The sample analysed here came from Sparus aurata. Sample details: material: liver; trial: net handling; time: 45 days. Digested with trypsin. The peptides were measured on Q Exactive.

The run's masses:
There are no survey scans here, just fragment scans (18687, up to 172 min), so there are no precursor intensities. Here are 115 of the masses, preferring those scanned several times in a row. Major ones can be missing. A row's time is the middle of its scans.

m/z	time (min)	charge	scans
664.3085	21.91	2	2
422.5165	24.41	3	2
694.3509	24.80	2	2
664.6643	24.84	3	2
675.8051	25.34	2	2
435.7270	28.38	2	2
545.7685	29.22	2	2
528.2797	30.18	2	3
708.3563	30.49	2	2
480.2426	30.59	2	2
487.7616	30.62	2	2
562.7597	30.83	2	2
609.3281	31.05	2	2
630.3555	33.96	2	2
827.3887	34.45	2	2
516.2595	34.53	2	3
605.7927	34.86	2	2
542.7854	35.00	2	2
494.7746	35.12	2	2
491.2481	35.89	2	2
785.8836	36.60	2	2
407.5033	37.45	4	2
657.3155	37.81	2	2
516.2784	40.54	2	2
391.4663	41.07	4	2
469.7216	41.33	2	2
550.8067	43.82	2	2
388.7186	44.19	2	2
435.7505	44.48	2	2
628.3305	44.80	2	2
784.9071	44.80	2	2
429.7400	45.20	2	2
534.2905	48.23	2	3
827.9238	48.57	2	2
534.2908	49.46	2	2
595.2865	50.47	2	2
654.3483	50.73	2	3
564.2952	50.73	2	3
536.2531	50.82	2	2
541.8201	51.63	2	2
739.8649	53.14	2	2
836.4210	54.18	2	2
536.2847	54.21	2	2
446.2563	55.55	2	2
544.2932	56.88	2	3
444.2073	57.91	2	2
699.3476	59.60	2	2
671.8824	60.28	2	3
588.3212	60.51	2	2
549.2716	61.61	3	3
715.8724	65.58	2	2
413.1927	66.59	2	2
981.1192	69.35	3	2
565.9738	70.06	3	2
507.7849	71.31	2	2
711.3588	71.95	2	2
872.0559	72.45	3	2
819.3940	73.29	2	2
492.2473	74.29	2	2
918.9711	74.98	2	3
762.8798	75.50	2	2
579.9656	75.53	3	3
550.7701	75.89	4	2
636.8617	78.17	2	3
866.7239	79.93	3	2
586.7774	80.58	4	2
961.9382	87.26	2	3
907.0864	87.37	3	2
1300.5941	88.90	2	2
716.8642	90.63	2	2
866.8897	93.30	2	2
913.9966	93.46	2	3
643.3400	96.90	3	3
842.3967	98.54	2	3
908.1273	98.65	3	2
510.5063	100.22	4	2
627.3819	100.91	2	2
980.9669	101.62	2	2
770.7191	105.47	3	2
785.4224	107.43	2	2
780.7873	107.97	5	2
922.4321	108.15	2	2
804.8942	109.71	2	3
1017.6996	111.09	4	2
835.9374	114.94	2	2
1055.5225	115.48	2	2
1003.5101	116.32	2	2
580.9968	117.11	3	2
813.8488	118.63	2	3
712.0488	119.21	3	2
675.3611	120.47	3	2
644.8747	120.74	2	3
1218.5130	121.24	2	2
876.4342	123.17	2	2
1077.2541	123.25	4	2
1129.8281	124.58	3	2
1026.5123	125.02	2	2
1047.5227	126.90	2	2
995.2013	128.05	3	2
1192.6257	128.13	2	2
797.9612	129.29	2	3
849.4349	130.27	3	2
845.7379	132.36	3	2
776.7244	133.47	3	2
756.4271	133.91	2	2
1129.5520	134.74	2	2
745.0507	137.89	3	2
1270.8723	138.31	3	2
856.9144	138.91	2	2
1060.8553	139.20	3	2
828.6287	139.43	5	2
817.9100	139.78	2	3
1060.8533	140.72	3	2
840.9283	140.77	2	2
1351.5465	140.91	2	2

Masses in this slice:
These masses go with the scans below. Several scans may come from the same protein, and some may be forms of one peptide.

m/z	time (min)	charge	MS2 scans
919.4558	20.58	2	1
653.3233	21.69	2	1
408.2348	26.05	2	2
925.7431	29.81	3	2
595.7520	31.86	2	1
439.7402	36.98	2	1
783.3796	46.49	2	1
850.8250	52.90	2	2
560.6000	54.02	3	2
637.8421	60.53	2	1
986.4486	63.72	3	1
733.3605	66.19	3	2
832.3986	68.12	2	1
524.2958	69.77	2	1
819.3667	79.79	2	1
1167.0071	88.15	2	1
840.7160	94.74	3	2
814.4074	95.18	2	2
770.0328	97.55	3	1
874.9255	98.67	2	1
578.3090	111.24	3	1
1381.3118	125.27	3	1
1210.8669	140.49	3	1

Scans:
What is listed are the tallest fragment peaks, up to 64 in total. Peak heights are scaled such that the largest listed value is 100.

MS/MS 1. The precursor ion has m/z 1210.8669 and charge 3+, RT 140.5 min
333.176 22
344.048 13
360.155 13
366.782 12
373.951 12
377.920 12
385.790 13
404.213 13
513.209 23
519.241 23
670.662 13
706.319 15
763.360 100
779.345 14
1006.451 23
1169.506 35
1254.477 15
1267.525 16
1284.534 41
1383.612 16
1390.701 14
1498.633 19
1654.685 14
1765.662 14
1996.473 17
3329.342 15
Best candidate: SFPNPYPNWDQGVLTSNSGADVDYNEPFDAEGK
Posterior probability: 90%
What each peak is:
| m/z | ion |
|---|---|
| 333.18 | y3 |
| 404.21 | y4 |
| 519.24 | y5 |
| 763.36 | y7 |
| 1006.45 | y9 |
| 1169.51 | y10 |
| 1284.53 | y11 |
| 1383.61 | y12 |
| 1498.63 | y13 |
| 706.32 | b6 |
| 360.16 | internal PFD |
| 513.21 | internal PNWD |

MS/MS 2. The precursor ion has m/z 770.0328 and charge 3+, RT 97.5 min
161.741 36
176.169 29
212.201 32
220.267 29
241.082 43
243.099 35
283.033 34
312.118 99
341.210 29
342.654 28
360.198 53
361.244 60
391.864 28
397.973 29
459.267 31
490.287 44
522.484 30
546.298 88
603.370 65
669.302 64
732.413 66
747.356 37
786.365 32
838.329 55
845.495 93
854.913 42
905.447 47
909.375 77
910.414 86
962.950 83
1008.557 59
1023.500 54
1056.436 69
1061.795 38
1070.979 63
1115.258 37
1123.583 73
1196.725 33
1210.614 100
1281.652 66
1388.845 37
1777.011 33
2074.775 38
Best candidate: GEMTHLPEGSVFIYC(+57.02)QVGQR
Posterior probability: 90%
What each peak is:
| m/z | ion |
|---|---|
| 360.20 | y3 |
| 459.27 | y4 |
| 747.36 | y6 |
| 910.41 | y7 |
| 1023.50 | y8 |
| 669.30 | b6 |

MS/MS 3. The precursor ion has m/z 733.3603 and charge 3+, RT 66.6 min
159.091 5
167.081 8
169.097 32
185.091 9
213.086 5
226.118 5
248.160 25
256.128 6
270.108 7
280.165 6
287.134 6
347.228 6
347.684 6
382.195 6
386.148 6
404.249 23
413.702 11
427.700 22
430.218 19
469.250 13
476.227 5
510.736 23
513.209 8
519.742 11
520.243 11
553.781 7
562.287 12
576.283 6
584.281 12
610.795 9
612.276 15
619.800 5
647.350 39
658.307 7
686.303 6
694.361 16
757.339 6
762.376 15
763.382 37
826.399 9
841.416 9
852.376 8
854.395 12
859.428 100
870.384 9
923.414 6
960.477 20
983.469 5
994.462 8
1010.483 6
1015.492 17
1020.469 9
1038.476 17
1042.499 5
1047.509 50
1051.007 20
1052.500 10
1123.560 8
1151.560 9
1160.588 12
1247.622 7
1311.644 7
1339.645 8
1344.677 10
Best candidate: PASGRPQC(+57.02)PSLSTPDGWGVTK
Posterior probability: 99%
What each peak is:
| m/z | ion |
|---|---|
| 248.16 | y2 |
| 347.23 | y3 |
| 404.25 | y4 |
| 647.35 | y6 |
| 762.38 | y7 |
| 859.43 | y8 |
| 430.22 | y8^2 |
| 960.48 | y9 |
| 1047.51 | y10 |
| 1160.59 | y11 |
| 1247.62 | y12 |
| 1344.68 | y13 |
| 1015.49 | y19^2 |
| 1051.01 | y20^2 |
| 169.10 | b2 |
| 256.13 | b3 |
| 469.25 | b5 |
| 694.36 | b7 |
| 347.68 | b7^2 |
| 854.40 | b8 |
| 427.70 | b8^2 |
| 476.23 | b9^2 |
| 1038.48 | b10 |
| 519.74 | b10^2 |
| 1151.56 | b11 |
| 576.28 | b11^2 |
| 619.80 | b12^2 |
| 1339.65 | b13 |
| 841.42 | y8-H2O |
| 1042.50 | y20-NH3^2 |
| 1020.47 | b10-H2O |
| 510.74 | b10-H2O^2 |
| 610.80 | b12-H2O^2 |
| 826.40 | a8 |
| 1010.48 | a10 |
| 1123.56 | a11 |
| 1311.64 | a13 |
| 167.08 | internal PS-H2O |
| 185.09 | internal PS |
| 213.09 | internal PD |
| 226.12 | internal PQ |
| 270.11 | internal PDG |
| 386.15 | internal PQC(+57.02) |
| 513.21 | internal PDGWG |
| 612.28 | internal PDGWGV |
| 159.09 | imm W |
| 520.24 | b10^2 isotope |

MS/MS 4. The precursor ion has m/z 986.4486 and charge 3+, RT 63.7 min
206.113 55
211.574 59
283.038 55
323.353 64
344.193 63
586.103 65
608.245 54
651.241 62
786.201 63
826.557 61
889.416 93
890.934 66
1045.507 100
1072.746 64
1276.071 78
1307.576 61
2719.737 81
Best candidate: TGGKPVAASM(+15.99)C(+57.02)IGPEGDMHGVSPAEC(+57.02)AVR
Posterior probability: 30%
Alternatives: TGGKPVAASMC(+57.02)IGPEGDM(+15.99)HGVSPAEC(+57.02)AVR (confidence 30%)
The doubt is over which residue is modified.
What each peak is (first sequence):
| m/z | ion |
|---|---|
| 889.42 | y8 |
| 1045.51 | y10 |
| 1307.58 | y25^2 |
| 344.19 | b4 |

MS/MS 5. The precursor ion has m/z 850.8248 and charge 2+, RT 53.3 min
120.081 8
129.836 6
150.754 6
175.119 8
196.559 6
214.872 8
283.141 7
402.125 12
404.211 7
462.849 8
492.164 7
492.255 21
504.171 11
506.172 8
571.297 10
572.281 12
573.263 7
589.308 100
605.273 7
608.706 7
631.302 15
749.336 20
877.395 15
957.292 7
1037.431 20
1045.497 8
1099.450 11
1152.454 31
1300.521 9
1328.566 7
Best candidate: DGNDFDC(+57.02)QC(+57.02)PPGYR
Posterior probability: 99%
What each peak is:
| m/z | ion |
|---|---|
| 175.12 | y1 |
| 492.26 | y4 |
| 589.31 | y5 |
| 749.34 | y6 |
| 877.40 | y7 |
| 1037.43 | y8 |
| 1152.45 | y9 |
| 402.13 | b4 |
| 572.28 | y5-NH3 |
| 120.08 | imm F |

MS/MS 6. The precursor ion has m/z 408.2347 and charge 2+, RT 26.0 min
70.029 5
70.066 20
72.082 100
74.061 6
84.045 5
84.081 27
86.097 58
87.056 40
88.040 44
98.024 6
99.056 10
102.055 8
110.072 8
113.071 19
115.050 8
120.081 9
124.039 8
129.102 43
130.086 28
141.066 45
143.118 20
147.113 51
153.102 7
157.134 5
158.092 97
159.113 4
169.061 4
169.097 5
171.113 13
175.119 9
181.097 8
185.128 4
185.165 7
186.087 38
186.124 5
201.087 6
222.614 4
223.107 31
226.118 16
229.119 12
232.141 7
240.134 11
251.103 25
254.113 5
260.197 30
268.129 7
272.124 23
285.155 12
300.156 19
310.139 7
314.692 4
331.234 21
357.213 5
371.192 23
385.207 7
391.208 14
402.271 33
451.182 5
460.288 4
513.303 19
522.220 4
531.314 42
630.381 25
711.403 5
Best candidate: NAVEAAIK
Posterior probability: 99%
What each peak is:
| m/z | ion |
|---|---|
| 147.11 | y1 |
| 260.20 | y2 |
| 331.23 | y3 |
| 402.27 | y4 |
| 531.31 | y5 |
| 630.38 | y6 |
| 186.09 | b2 |
| 285.16 | b3 |
| 129.10 | y1-H2O |
| 130.09 | y1-NH3 |
| 513.30 | y5-H2O |
| 169.06 | b2-NH3 |
| 268.13 | b3-NH3 |
| 87.06 | a1 |
| 158.09 | a2 |
| 143.12 | internal AV-CO |
| 157.13 | internal AI-CO |
| 171.11 | internal AV |
| 185.13 | internal AI |
| 201.09 | internal EA |
| 229.12 | internal VE |
| 254.11 | internal EAA-H2O |
| 272.12 | internal EAA |
| 300.16 | internal AVE |
| 371.19 | internal AVEA |
| 385.21 | internal EAAI |
| 72.08 | imm V |
| 84.05 | imm E-H2O |
| 84.08 | imm K-NH3 |
| 86.10 | imm L/I |
| 102.06 | imm E |

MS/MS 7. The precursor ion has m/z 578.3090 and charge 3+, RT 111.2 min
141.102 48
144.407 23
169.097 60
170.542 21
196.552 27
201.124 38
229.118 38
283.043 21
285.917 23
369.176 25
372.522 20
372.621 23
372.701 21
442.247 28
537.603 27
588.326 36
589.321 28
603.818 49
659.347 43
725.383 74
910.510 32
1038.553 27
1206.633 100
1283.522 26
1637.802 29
Best candidate: VDLAQPAEAIHNWIR
Posterior probability: 90%
What each peak is:
| m/z | ion |
|---|---|
| 588.33 | y4 |
| 725.38 | y5 |
| 1038.55 | y8 |
| 1206.63 | y10 |
| 603.82 | y10^2 |
| 659.35 | y11-NH3^2 |
| 369.18 | internal PAEA |

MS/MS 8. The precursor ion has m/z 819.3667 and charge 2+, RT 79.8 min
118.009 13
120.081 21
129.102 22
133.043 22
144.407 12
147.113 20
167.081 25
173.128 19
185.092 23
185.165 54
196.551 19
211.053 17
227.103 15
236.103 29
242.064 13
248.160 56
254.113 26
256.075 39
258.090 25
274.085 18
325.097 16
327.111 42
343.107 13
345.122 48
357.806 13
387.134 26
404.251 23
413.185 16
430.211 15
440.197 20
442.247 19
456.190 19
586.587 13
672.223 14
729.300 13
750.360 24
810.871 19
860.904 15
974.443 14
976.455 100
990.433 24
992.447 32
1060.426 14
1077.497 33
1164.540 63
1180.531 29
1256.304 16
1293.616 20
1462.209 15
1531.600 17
Best candidate: no confident match

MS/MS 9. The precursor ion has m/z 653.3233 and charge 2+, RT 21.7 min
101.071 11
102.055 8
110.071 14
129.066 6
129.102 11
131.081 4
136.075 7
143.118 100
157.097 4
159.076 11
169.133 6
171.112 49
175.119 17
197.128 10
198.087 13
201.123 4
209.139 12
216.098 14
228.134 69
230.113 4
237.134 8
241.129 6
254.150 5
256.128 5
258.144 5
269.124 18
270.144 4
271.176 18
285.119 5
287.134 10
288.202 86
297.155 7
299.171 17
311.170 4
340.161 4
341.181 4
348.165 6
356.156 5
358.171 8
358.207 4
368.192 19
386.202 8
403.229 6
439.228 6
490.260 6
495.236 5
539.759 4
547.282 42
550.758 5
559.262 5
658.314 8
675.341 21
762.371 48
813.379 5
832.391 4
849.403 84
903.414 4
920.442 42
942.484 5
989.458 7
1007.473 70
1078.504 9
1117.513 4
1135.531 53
Best candidate: AVGASASSQGSDLR
Posterior probability: 99%
What each peak is:
| m/z | ion |
|---|---|
| 175.12 | y1 |
| 288.20 | y2 |
| 403.23 | y3 |
| 490.26 | y4 |
| 547.28 | y5 |
| 675.34 | y6 |
| 762.37 | y7 |
| 849.40 | y8 |
| 920.44 | y9 |
| 1007.47 | y10 |
| 1078.50 | y11 |
| 539.76 | y11^2 |
| 1135.53 | y12 |
| 171.11 | b2 |
| 228.13 | b3 |
| 299.17 | b4 |
| 386.20 | b5 |
| 903.41 | b11 |
| 271.18 | y2-NH3 |
| 658.31 | y6-NH3 |
| 989.46 | y10-H2O |
| 495.24 | y10-H2O^2 |
| 1117.51 | y12-H2O |
| 559.26 | y12-H2O^2 |
| 368.19 | b5-H2O |
| 439.23 | b6-H2O |
| 143.12 | a2 |
| 358.21 | a5 |
| 129.07 | internal GA |
| 129.10 | internal VG-CO |
| 131.08 | internal AS-CO |
| 157.10 | internal VG |
| 159.08 | internal AS |
| 198.09 | internal SQ-H2O |
| 216.10 | internal SQ |
| 230.11 | internal ASA |
| 287.13 | internal GASA |
| 101.07 | imm Q |

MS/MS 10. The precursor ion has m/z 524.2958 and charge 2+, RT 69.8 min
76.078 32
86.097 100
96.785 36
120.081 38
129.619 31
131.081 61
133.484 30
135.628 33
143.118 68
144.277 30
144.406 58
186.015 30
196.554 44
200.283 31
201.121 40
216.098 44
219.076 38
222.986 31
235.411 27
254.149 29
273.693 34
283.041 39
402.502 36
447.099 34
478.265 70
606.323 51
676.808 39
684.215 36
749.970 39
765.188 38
Best candidate: SAGIIGAPFSK
Posterior probability: 90%
What each peak is:
| m/z | ion |
|---|---|
| 478.27 | y4 |
| 606.32 | y6 |
| 216.10 | b3 |
| 131.08 | a2 |
| 86.10 | imm L/I |
| 120.08 | imm F |

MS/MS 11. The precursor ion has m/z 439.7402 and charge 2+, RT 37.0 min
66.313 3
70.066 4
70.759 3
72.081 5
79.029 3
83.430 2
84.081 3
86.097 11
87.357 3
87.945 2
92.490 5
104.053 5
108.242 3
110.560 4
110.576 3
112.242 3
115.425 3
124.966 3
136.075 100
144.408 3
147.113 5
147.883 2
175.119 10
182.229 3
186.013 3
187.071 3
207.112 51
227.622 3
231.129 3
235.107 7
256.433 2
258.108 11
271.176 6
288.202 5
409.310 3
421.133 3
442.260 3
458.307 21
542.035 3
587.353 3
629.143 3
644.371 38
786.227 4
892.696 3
Best candidate: AYGEAVLR
Posterior probability: 98%
What each peak is:
| m/z | ion |
|---|---|
| 175.12 | y1 |
| 288.20 | y2 |
| 458.31 | y4 |
| 587.35 | y5 |
| 644.37 | y6 |
| 235.11 | b2 |
| 271.18 | y2-NH3 |
| 207.11 | a2 |
| 187.07 | internal GE |
| 258.11 | internal GEA |
| 72.08 | imm V |
| 86.10 | imm L/I |
| 136.08 | imm Y |

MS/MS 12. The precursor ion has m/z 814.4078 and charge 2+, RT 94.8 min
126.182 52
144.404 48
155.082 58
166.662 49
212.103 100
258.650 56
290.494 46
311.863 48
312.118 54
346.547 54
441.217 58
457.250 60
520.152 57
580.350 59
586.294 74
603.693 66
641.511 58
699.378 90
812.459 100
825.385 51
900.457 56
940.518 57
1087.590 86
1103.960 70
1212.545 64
Best candidate: EAEPNFQLLENPAR
Posterior probability: 90%
What each peak is:
| m/z | ion |
|---|---|
| 457.25 | y4 |
| 586.29 | y5 |
| 699.38 | y6 |
| 812.46 | y7 |
| 940.52 | y8 |
| 1087.59 | y9 |
| 312.12 | b3-H2O |

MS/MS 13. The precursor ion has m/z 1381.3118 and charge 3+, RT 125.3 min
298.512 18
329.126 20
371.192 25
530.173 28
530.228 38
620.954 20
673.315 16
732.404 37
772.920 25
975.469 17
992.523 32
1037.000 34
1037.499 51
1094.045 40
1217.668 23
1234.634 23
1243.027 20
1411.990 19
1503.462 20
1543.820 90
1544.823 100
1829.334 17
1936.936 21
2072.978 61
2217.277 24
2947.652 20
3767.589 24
Best candidate: SSPVSMDYSNFGTAAC(+57.02)PAIIPDDSDPASAPKPYPQFVGGK
Posterior probability: 60%
What each peak is:
| m/z | ion |
|---|---|
| 732.40 | y7 |
| 992.52 | y9 |
| 1217.67 | y11 |
| 1543.82 | y15 |
| 2072.98 | y20 |
| 1037.00 | y20^2 |
| 371.19 | b4 |
| 329.13 | internal AC(+57.02)P |
| 530.17 | internal PDDSD |
| 530.23 | internal PVSMD |
| 1037.50 | y20^2 isotope |
| 1544.82 | y15 isotope |

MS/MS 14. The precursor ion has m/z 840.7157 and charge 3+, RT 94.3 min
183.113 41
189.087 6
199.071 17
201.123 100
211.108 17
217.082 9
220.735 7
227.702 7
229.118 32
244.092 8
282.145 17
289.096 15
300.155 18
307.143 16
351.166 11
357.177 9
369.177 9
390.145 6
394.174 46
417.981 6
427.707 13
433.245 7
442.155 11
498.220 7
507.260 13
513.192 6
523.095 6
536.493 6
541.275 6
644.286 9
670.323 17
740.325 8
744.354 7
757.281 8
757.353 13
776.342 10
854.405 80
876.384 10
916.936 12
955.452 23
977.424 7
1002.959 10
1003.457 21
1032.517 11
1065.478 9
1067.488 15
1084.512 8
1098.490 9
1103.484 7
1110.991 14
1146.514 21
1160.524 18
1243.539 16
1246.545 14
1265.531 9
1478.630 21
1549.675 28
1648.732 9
Best candidate: unknown

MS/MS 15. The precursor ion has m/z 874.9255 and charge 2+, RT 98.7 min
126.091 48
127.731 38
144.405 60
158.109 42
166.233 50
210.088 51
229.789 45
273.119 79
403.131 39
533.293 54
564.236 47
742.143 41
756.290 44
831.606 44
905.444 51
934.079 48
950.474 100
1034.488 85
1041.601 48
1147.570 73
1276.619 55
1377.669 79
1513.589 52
Best candidate: SGQVTELEDSWITQR
Posterior probability: 90%
What each peak is:
| m/z | ion |
|---|---|
| 905.44 | y7 |
| 1034.49 | y8 |
| 1147.57 | y9 |
| 1276.62 | y10 |
| 1377.67 | y11 |
| 273.12 | b3 |

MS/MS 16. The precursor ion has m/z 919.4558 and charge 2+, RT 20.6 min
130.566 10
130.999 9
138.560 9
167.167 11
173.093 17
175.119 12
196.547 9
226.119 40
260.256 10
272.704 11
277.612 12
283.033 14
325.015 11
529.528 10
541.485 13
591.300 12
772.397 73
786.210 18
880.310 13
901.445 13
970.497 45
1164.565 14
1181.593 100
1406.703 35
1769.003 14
Best candidate: ATATSPQPNPTPQQNGTK
Posterior probability: 90%
What each peak is:
| m/z | ion |
|---|---|
| 772.40 | y7 |
| 970.50 | y9 |
| 1181.59 | y11 |
| 591.30 | y11^2 |
| 1406.70 | y13 |
| 173.09 | b2 |
| 1164.57 | y11-NH3 |
| 226.12 | b3-H2O |

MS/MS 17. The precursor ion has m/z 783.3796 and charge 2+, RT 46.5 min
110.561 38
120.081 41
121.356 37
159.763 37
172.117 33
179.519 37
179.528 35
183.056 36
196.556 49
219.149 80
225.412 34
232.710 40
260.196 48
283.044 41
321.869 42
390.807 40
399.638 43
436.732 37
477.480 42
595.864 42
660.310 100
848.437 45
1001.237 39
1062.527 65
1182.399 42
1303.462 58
Best candidate: FVPC(+57.02)DVSKEEDIK
Posterior probability: 90%
What each peak is:
| m/z | ion |
|---|---|
| 260.20 | y2 |
| 848.44 | y7 |
| 1062.53 | y9 |
| 660.31 | y11^2 |
| 219.15 | a2 |
| 120.08 | imm F |

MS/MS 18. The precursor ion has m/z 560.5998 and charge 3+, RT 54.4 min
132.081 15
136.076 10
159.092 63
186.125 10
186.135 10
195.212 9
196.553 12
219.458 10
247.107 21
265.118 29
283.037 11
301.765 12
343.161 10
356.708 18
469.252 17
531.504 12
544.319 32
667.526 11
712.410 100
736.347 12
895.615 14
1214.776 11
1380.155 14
Best candidate: EYWENVM(+15.99)PASGRPK
Posterior probability: 60%
What each peak is:
| m/z | ion |
|---|---|
| 544.32 | y5 |
| 712.41 | y7 |
| 356.71 | y7^2 |
| 265.12 | a2 |
| 343.16 | internal ENV |
| 469.25 | internal PASGR |
| 136.08 | imm Y |
| 159.09 | imm W |

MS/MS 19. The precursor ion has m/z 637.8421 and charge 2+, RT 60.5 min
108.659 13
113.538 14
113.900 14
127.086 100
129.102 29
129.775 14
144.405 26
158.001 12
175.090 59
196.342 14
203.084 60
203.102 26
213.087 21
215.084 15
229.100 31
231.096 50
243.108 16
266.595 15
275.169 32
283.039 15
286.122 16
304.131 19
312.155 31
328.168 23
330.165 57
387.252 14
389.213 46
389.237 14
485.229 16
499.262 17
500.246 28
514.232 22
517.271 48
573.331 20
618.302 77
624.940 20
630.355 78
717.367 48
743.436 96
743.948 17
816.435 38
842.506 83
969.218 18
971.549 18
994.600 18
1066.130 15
Best candidate: AMTEVLLQNGAK
Posterior probability: 99%
What each peak is:
| m/z | ion |
|---|---|
| 275.17 | y3 |
| 389.21 | y4 |
| 517.27 | y5 |
| 630.36 | y6 |
| 743.44 | y7 |
| 842.51 | y8 |
| 971.55 | y9 |
| 203.08 | b2 |
| 304.13 | b3 |
| 129.10 | y1-H2O |
| 500.25 | y5-NH3 |
| 286.12 | b3-H2O |
| 514.23 | b5-H2O |
| 175.09 | a2 |
| 203.10 | internal TE-CO |
| 213.09 | internal TE-H2O |
| 231.10 | internal TE |
| 243.11 | internal QN |
| 312.16 | internal TEV-H2O |
| 330.17 | internal TEV |

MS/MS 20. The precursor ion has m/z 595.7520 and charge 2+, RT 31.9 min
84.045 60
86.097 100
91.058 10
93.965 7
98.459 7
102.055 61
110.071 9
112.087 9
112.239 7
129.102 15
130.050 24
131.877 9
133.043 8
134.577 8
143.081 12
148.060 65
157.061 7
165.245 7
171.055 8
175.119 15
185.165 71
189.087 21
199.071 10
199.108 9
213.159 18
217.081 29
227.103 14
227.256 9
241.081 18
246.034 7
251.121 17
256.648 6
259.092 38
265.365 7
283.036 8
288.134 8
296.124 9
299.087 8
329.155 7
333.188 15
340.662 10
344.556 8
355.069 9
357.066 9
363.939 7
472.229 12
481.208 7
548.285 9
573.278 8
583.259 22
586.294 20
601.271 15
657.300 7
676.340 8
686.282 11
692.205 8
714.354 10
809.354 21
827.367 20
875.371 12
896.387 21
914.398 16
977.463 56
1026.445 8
Best candidate: EWREPESEE
Posterior probability: 99%
What each peak is:
| m/z | ion |
|---|---|
| 148.06 | y1 |
| 875.37 | y7 |
| 472.23 | b3 |
| 601.27 | b4 |
| 827.37 | b6 |
| 914.40 | b7 |
| 130.05 | y1-H2O |
| 259.09 | y2-H2O |
| 583.26 | b4-H2O |
| 340.66 | b5-H2O^2 |
| 809.35 | b6-H2O |
| 896.39 | b7-H2O |
| 102.06 | a1 |
| 288.13 | a2 |
| 573.28 | a4 |
| 84.05 | imm E-H2O |
| 112.09 | imm R-NH3 |

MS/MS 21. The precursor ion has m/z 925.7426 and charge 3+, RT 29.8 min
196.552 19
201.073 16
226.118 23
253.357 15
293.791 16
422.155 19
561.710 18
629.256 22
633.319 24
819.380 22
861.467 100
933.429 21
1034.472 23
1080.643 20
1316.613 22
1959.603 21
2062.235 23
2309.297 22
Best candidate: SPEQGEVTQTEGSEGPQTNGETAEGQK
Posterior probability: 60%
What each peak is:
| m/z | ion |
|---|---|
| 633.32 | y6 |
| 819.38 | y8 |
| 933.43 | y9 |
| 1034.47 | y10 |
| 1316.61 | y13 |

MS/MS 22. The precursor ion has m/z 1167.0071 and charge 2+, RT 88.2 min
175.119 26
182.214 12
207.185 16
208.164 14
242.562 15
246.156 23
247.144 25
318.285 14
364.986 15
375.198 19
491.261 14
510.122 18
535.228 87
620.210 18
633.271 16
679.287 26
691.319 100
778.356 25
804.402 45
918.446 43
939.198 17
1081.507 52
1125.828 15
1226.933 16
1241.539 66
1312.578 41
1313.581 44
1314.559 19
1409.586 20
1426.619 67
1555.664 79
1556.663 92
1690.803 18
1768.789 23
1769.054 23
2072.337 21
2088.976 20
Best candidate: VFTGC(+57.02)NVENAC(+57.02)YNLGVC(+57.02)AER
Posterior probability: 99%
What each peak is:
| m/z | ion |
|---|---|
| 175.12 | y1 |
| 375.20 | y3 |
| 535.23 | y4 |
| 691.32 | y6 |
| 804.40 | y7 |
| 918.45 | y8 |
| 1081.51 | y9 |
| 1241.54 | y10 |
| 1312.58 | y11 |
| 1426.62 | y12 |
| 1555.66 | y13 |
| 1768.79 | y15 |
| 247.14 | b2 |
| 679.29 | b6 |
| 778.36 | b7 |
| 1409.59 | y12-NH3 |
| 1313.58 | y11 isotope |
| 1556.66 | y13 isotope |

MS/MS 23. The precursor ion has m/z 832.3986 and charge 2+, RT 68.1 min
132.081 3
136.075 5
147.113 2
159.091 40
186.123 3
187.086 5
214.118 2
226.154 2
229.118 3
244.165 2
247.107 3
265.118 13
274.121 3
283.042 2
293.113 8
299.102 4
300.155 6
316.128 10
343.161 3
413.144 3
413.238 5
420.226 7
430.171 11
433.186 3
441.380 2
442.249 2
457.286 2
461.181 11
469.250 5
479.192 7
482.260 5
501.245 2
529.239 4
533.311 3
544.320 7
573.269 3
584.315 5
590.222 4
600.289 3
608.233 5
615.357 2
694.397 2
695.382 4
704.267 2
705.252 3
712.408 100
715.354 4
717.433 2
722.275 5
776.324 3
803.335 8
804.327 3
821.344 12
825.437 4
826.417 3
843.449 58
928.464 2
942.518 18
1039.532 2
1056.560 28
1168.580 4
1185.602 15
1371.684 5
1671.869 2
Best candidate: EYWENVMPASGRPK
Posterior probability: 99%
What each peak is:
| m/z | ion |
|---|---|
| 147.11 | y1 |
| 244.17 | y2 |
| 457.29 | y4 |
| 544.32 | y5 |
| 615.36 | y6 |
| 712.41 | y7 |
| 843.45 | y8 |
| 942.52 | y9 |
| 1056.56 | y10 |
| 1185.60 | y11 |
| 1371.68 | y12 |
| 293.11 | b2 |
| 479.19 | b3 |
| 608.23 | b4 |
| 722.28 | b5 |
| 821.34 | b6 |
| 226.15 | y2-H2O |
| 694.40 | y7-H2O |
| 695.38 | y7-NH3 |
| 825.44 | y8-H2O |
| 826.42 | y8-NH3 |
| 1039.53 | y10-NH3 |
| 1168.58 | y11-NH3 |
| 461.18 | b3-H2O |
| 590.22 | b4-H2O |
| 704.27 | b5-H2O |
| 705.25 | b5-NH3 |
| 803.34 | b6-H2O |
| 265.12 | a2 |
| 186.12 | internal NV-CO |
| 214.12 | internal NV |
| 316.13 | internal WE |
| 343.16 | internal ENV |
| 430.17 | internal WEN |
| 469.25 | internal PASGR |
| 529.24 | internal WENV |
| 136.08 | imm Y |
| 159.09 | imm W |

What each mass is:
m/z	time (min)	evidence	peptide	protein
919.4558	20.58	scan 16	ATATSPQPNPTPQQNGTK	tomm34
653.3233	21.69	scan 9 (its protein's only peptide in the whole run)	AVGASASSQGSDLR	PDPK1 (rests on one peptide)
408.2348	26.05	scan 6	NAVEAAIK	aldh16a1
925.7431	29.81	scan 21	SPEQGEVTQTEGSEGPQTNGETAEGQK (uncertain)	YBX2, if the peptide is right
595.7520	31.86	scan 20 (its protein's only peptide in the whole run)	EWREPESEE	Cytochrome c oxidase subunit 7B, mitochondrial (A0A671UIJ2) (rests on one peptide)
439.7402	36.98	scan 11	AYGEAVLR	PGK2
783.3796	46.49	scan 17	FVPC(+57.02)DVSKEEDIK	HSD17B14
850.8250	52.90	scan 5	DGNDFDC(+57.02)QC(+57.02)PPGYR	trypsin (A0A671WY39)
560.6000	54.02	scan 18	EYWENVM(+15.99)PASGRPK (uncertain)	BHMT, if the peptide is right
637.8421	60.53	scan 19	AMTEVLLQNGAK	15-hydroxyprostaglandin dehydrogenase [NAD(+)] (A0A671YDM0)
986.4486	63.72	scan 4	TGGKPVAASM(+15.99)C(+57.02)IGPEGDMHGVSPAEC(+57.02)AVR (only a guess)	BHMT, if the peptide is right
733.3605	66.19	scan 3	PASGRPQC(+57.02)PSLSTPDGWGVTK	a variant or close relative of BHMT
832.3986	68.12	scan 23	EYWENVMPASGRPK	BHMT
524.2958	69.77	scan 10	SAGIIGAPFSK	ARG1
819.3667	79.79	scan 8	unlabelled	-
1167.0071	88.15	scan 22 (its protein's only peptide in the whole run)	VFTGC(+57.02)NVENAC(+57.02)YNLGVC(+57.02)AER	CDA (rests on one peptide)
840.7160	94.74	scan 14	unlabelled	-
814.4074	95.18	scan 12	EAEPNFQLLENPAR	PSMD1
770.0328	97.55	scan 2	GEMTHLPEGSVFIYC(+57.02)QVGQR	TXNDC17
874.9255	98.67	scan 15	SGQVTELEDSWITQR	OSGEP
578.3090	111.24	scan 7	VDLAQPAEAIHNWIR	ALDH1L2
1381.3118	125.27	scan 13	SSPVSMDYSNFGTAAC(+57.02)PAIIPDDSDPASAPKPYPQFVGGK (uncertain)	aldh16a1, if the peptide is right
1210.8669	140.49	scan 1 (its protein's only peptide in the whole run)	SFPNPYPNWDQGVLTSNSGADVDYNEPFDAEGK	LANCL2 (rests on one peptide)

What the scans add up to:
- Scans 3 and 23: 2 peptides of Betaine homocysteine methyltransferase (BHMT, Q1KMD2) or of its close relatives. Scans 4 and 18 may belong here too.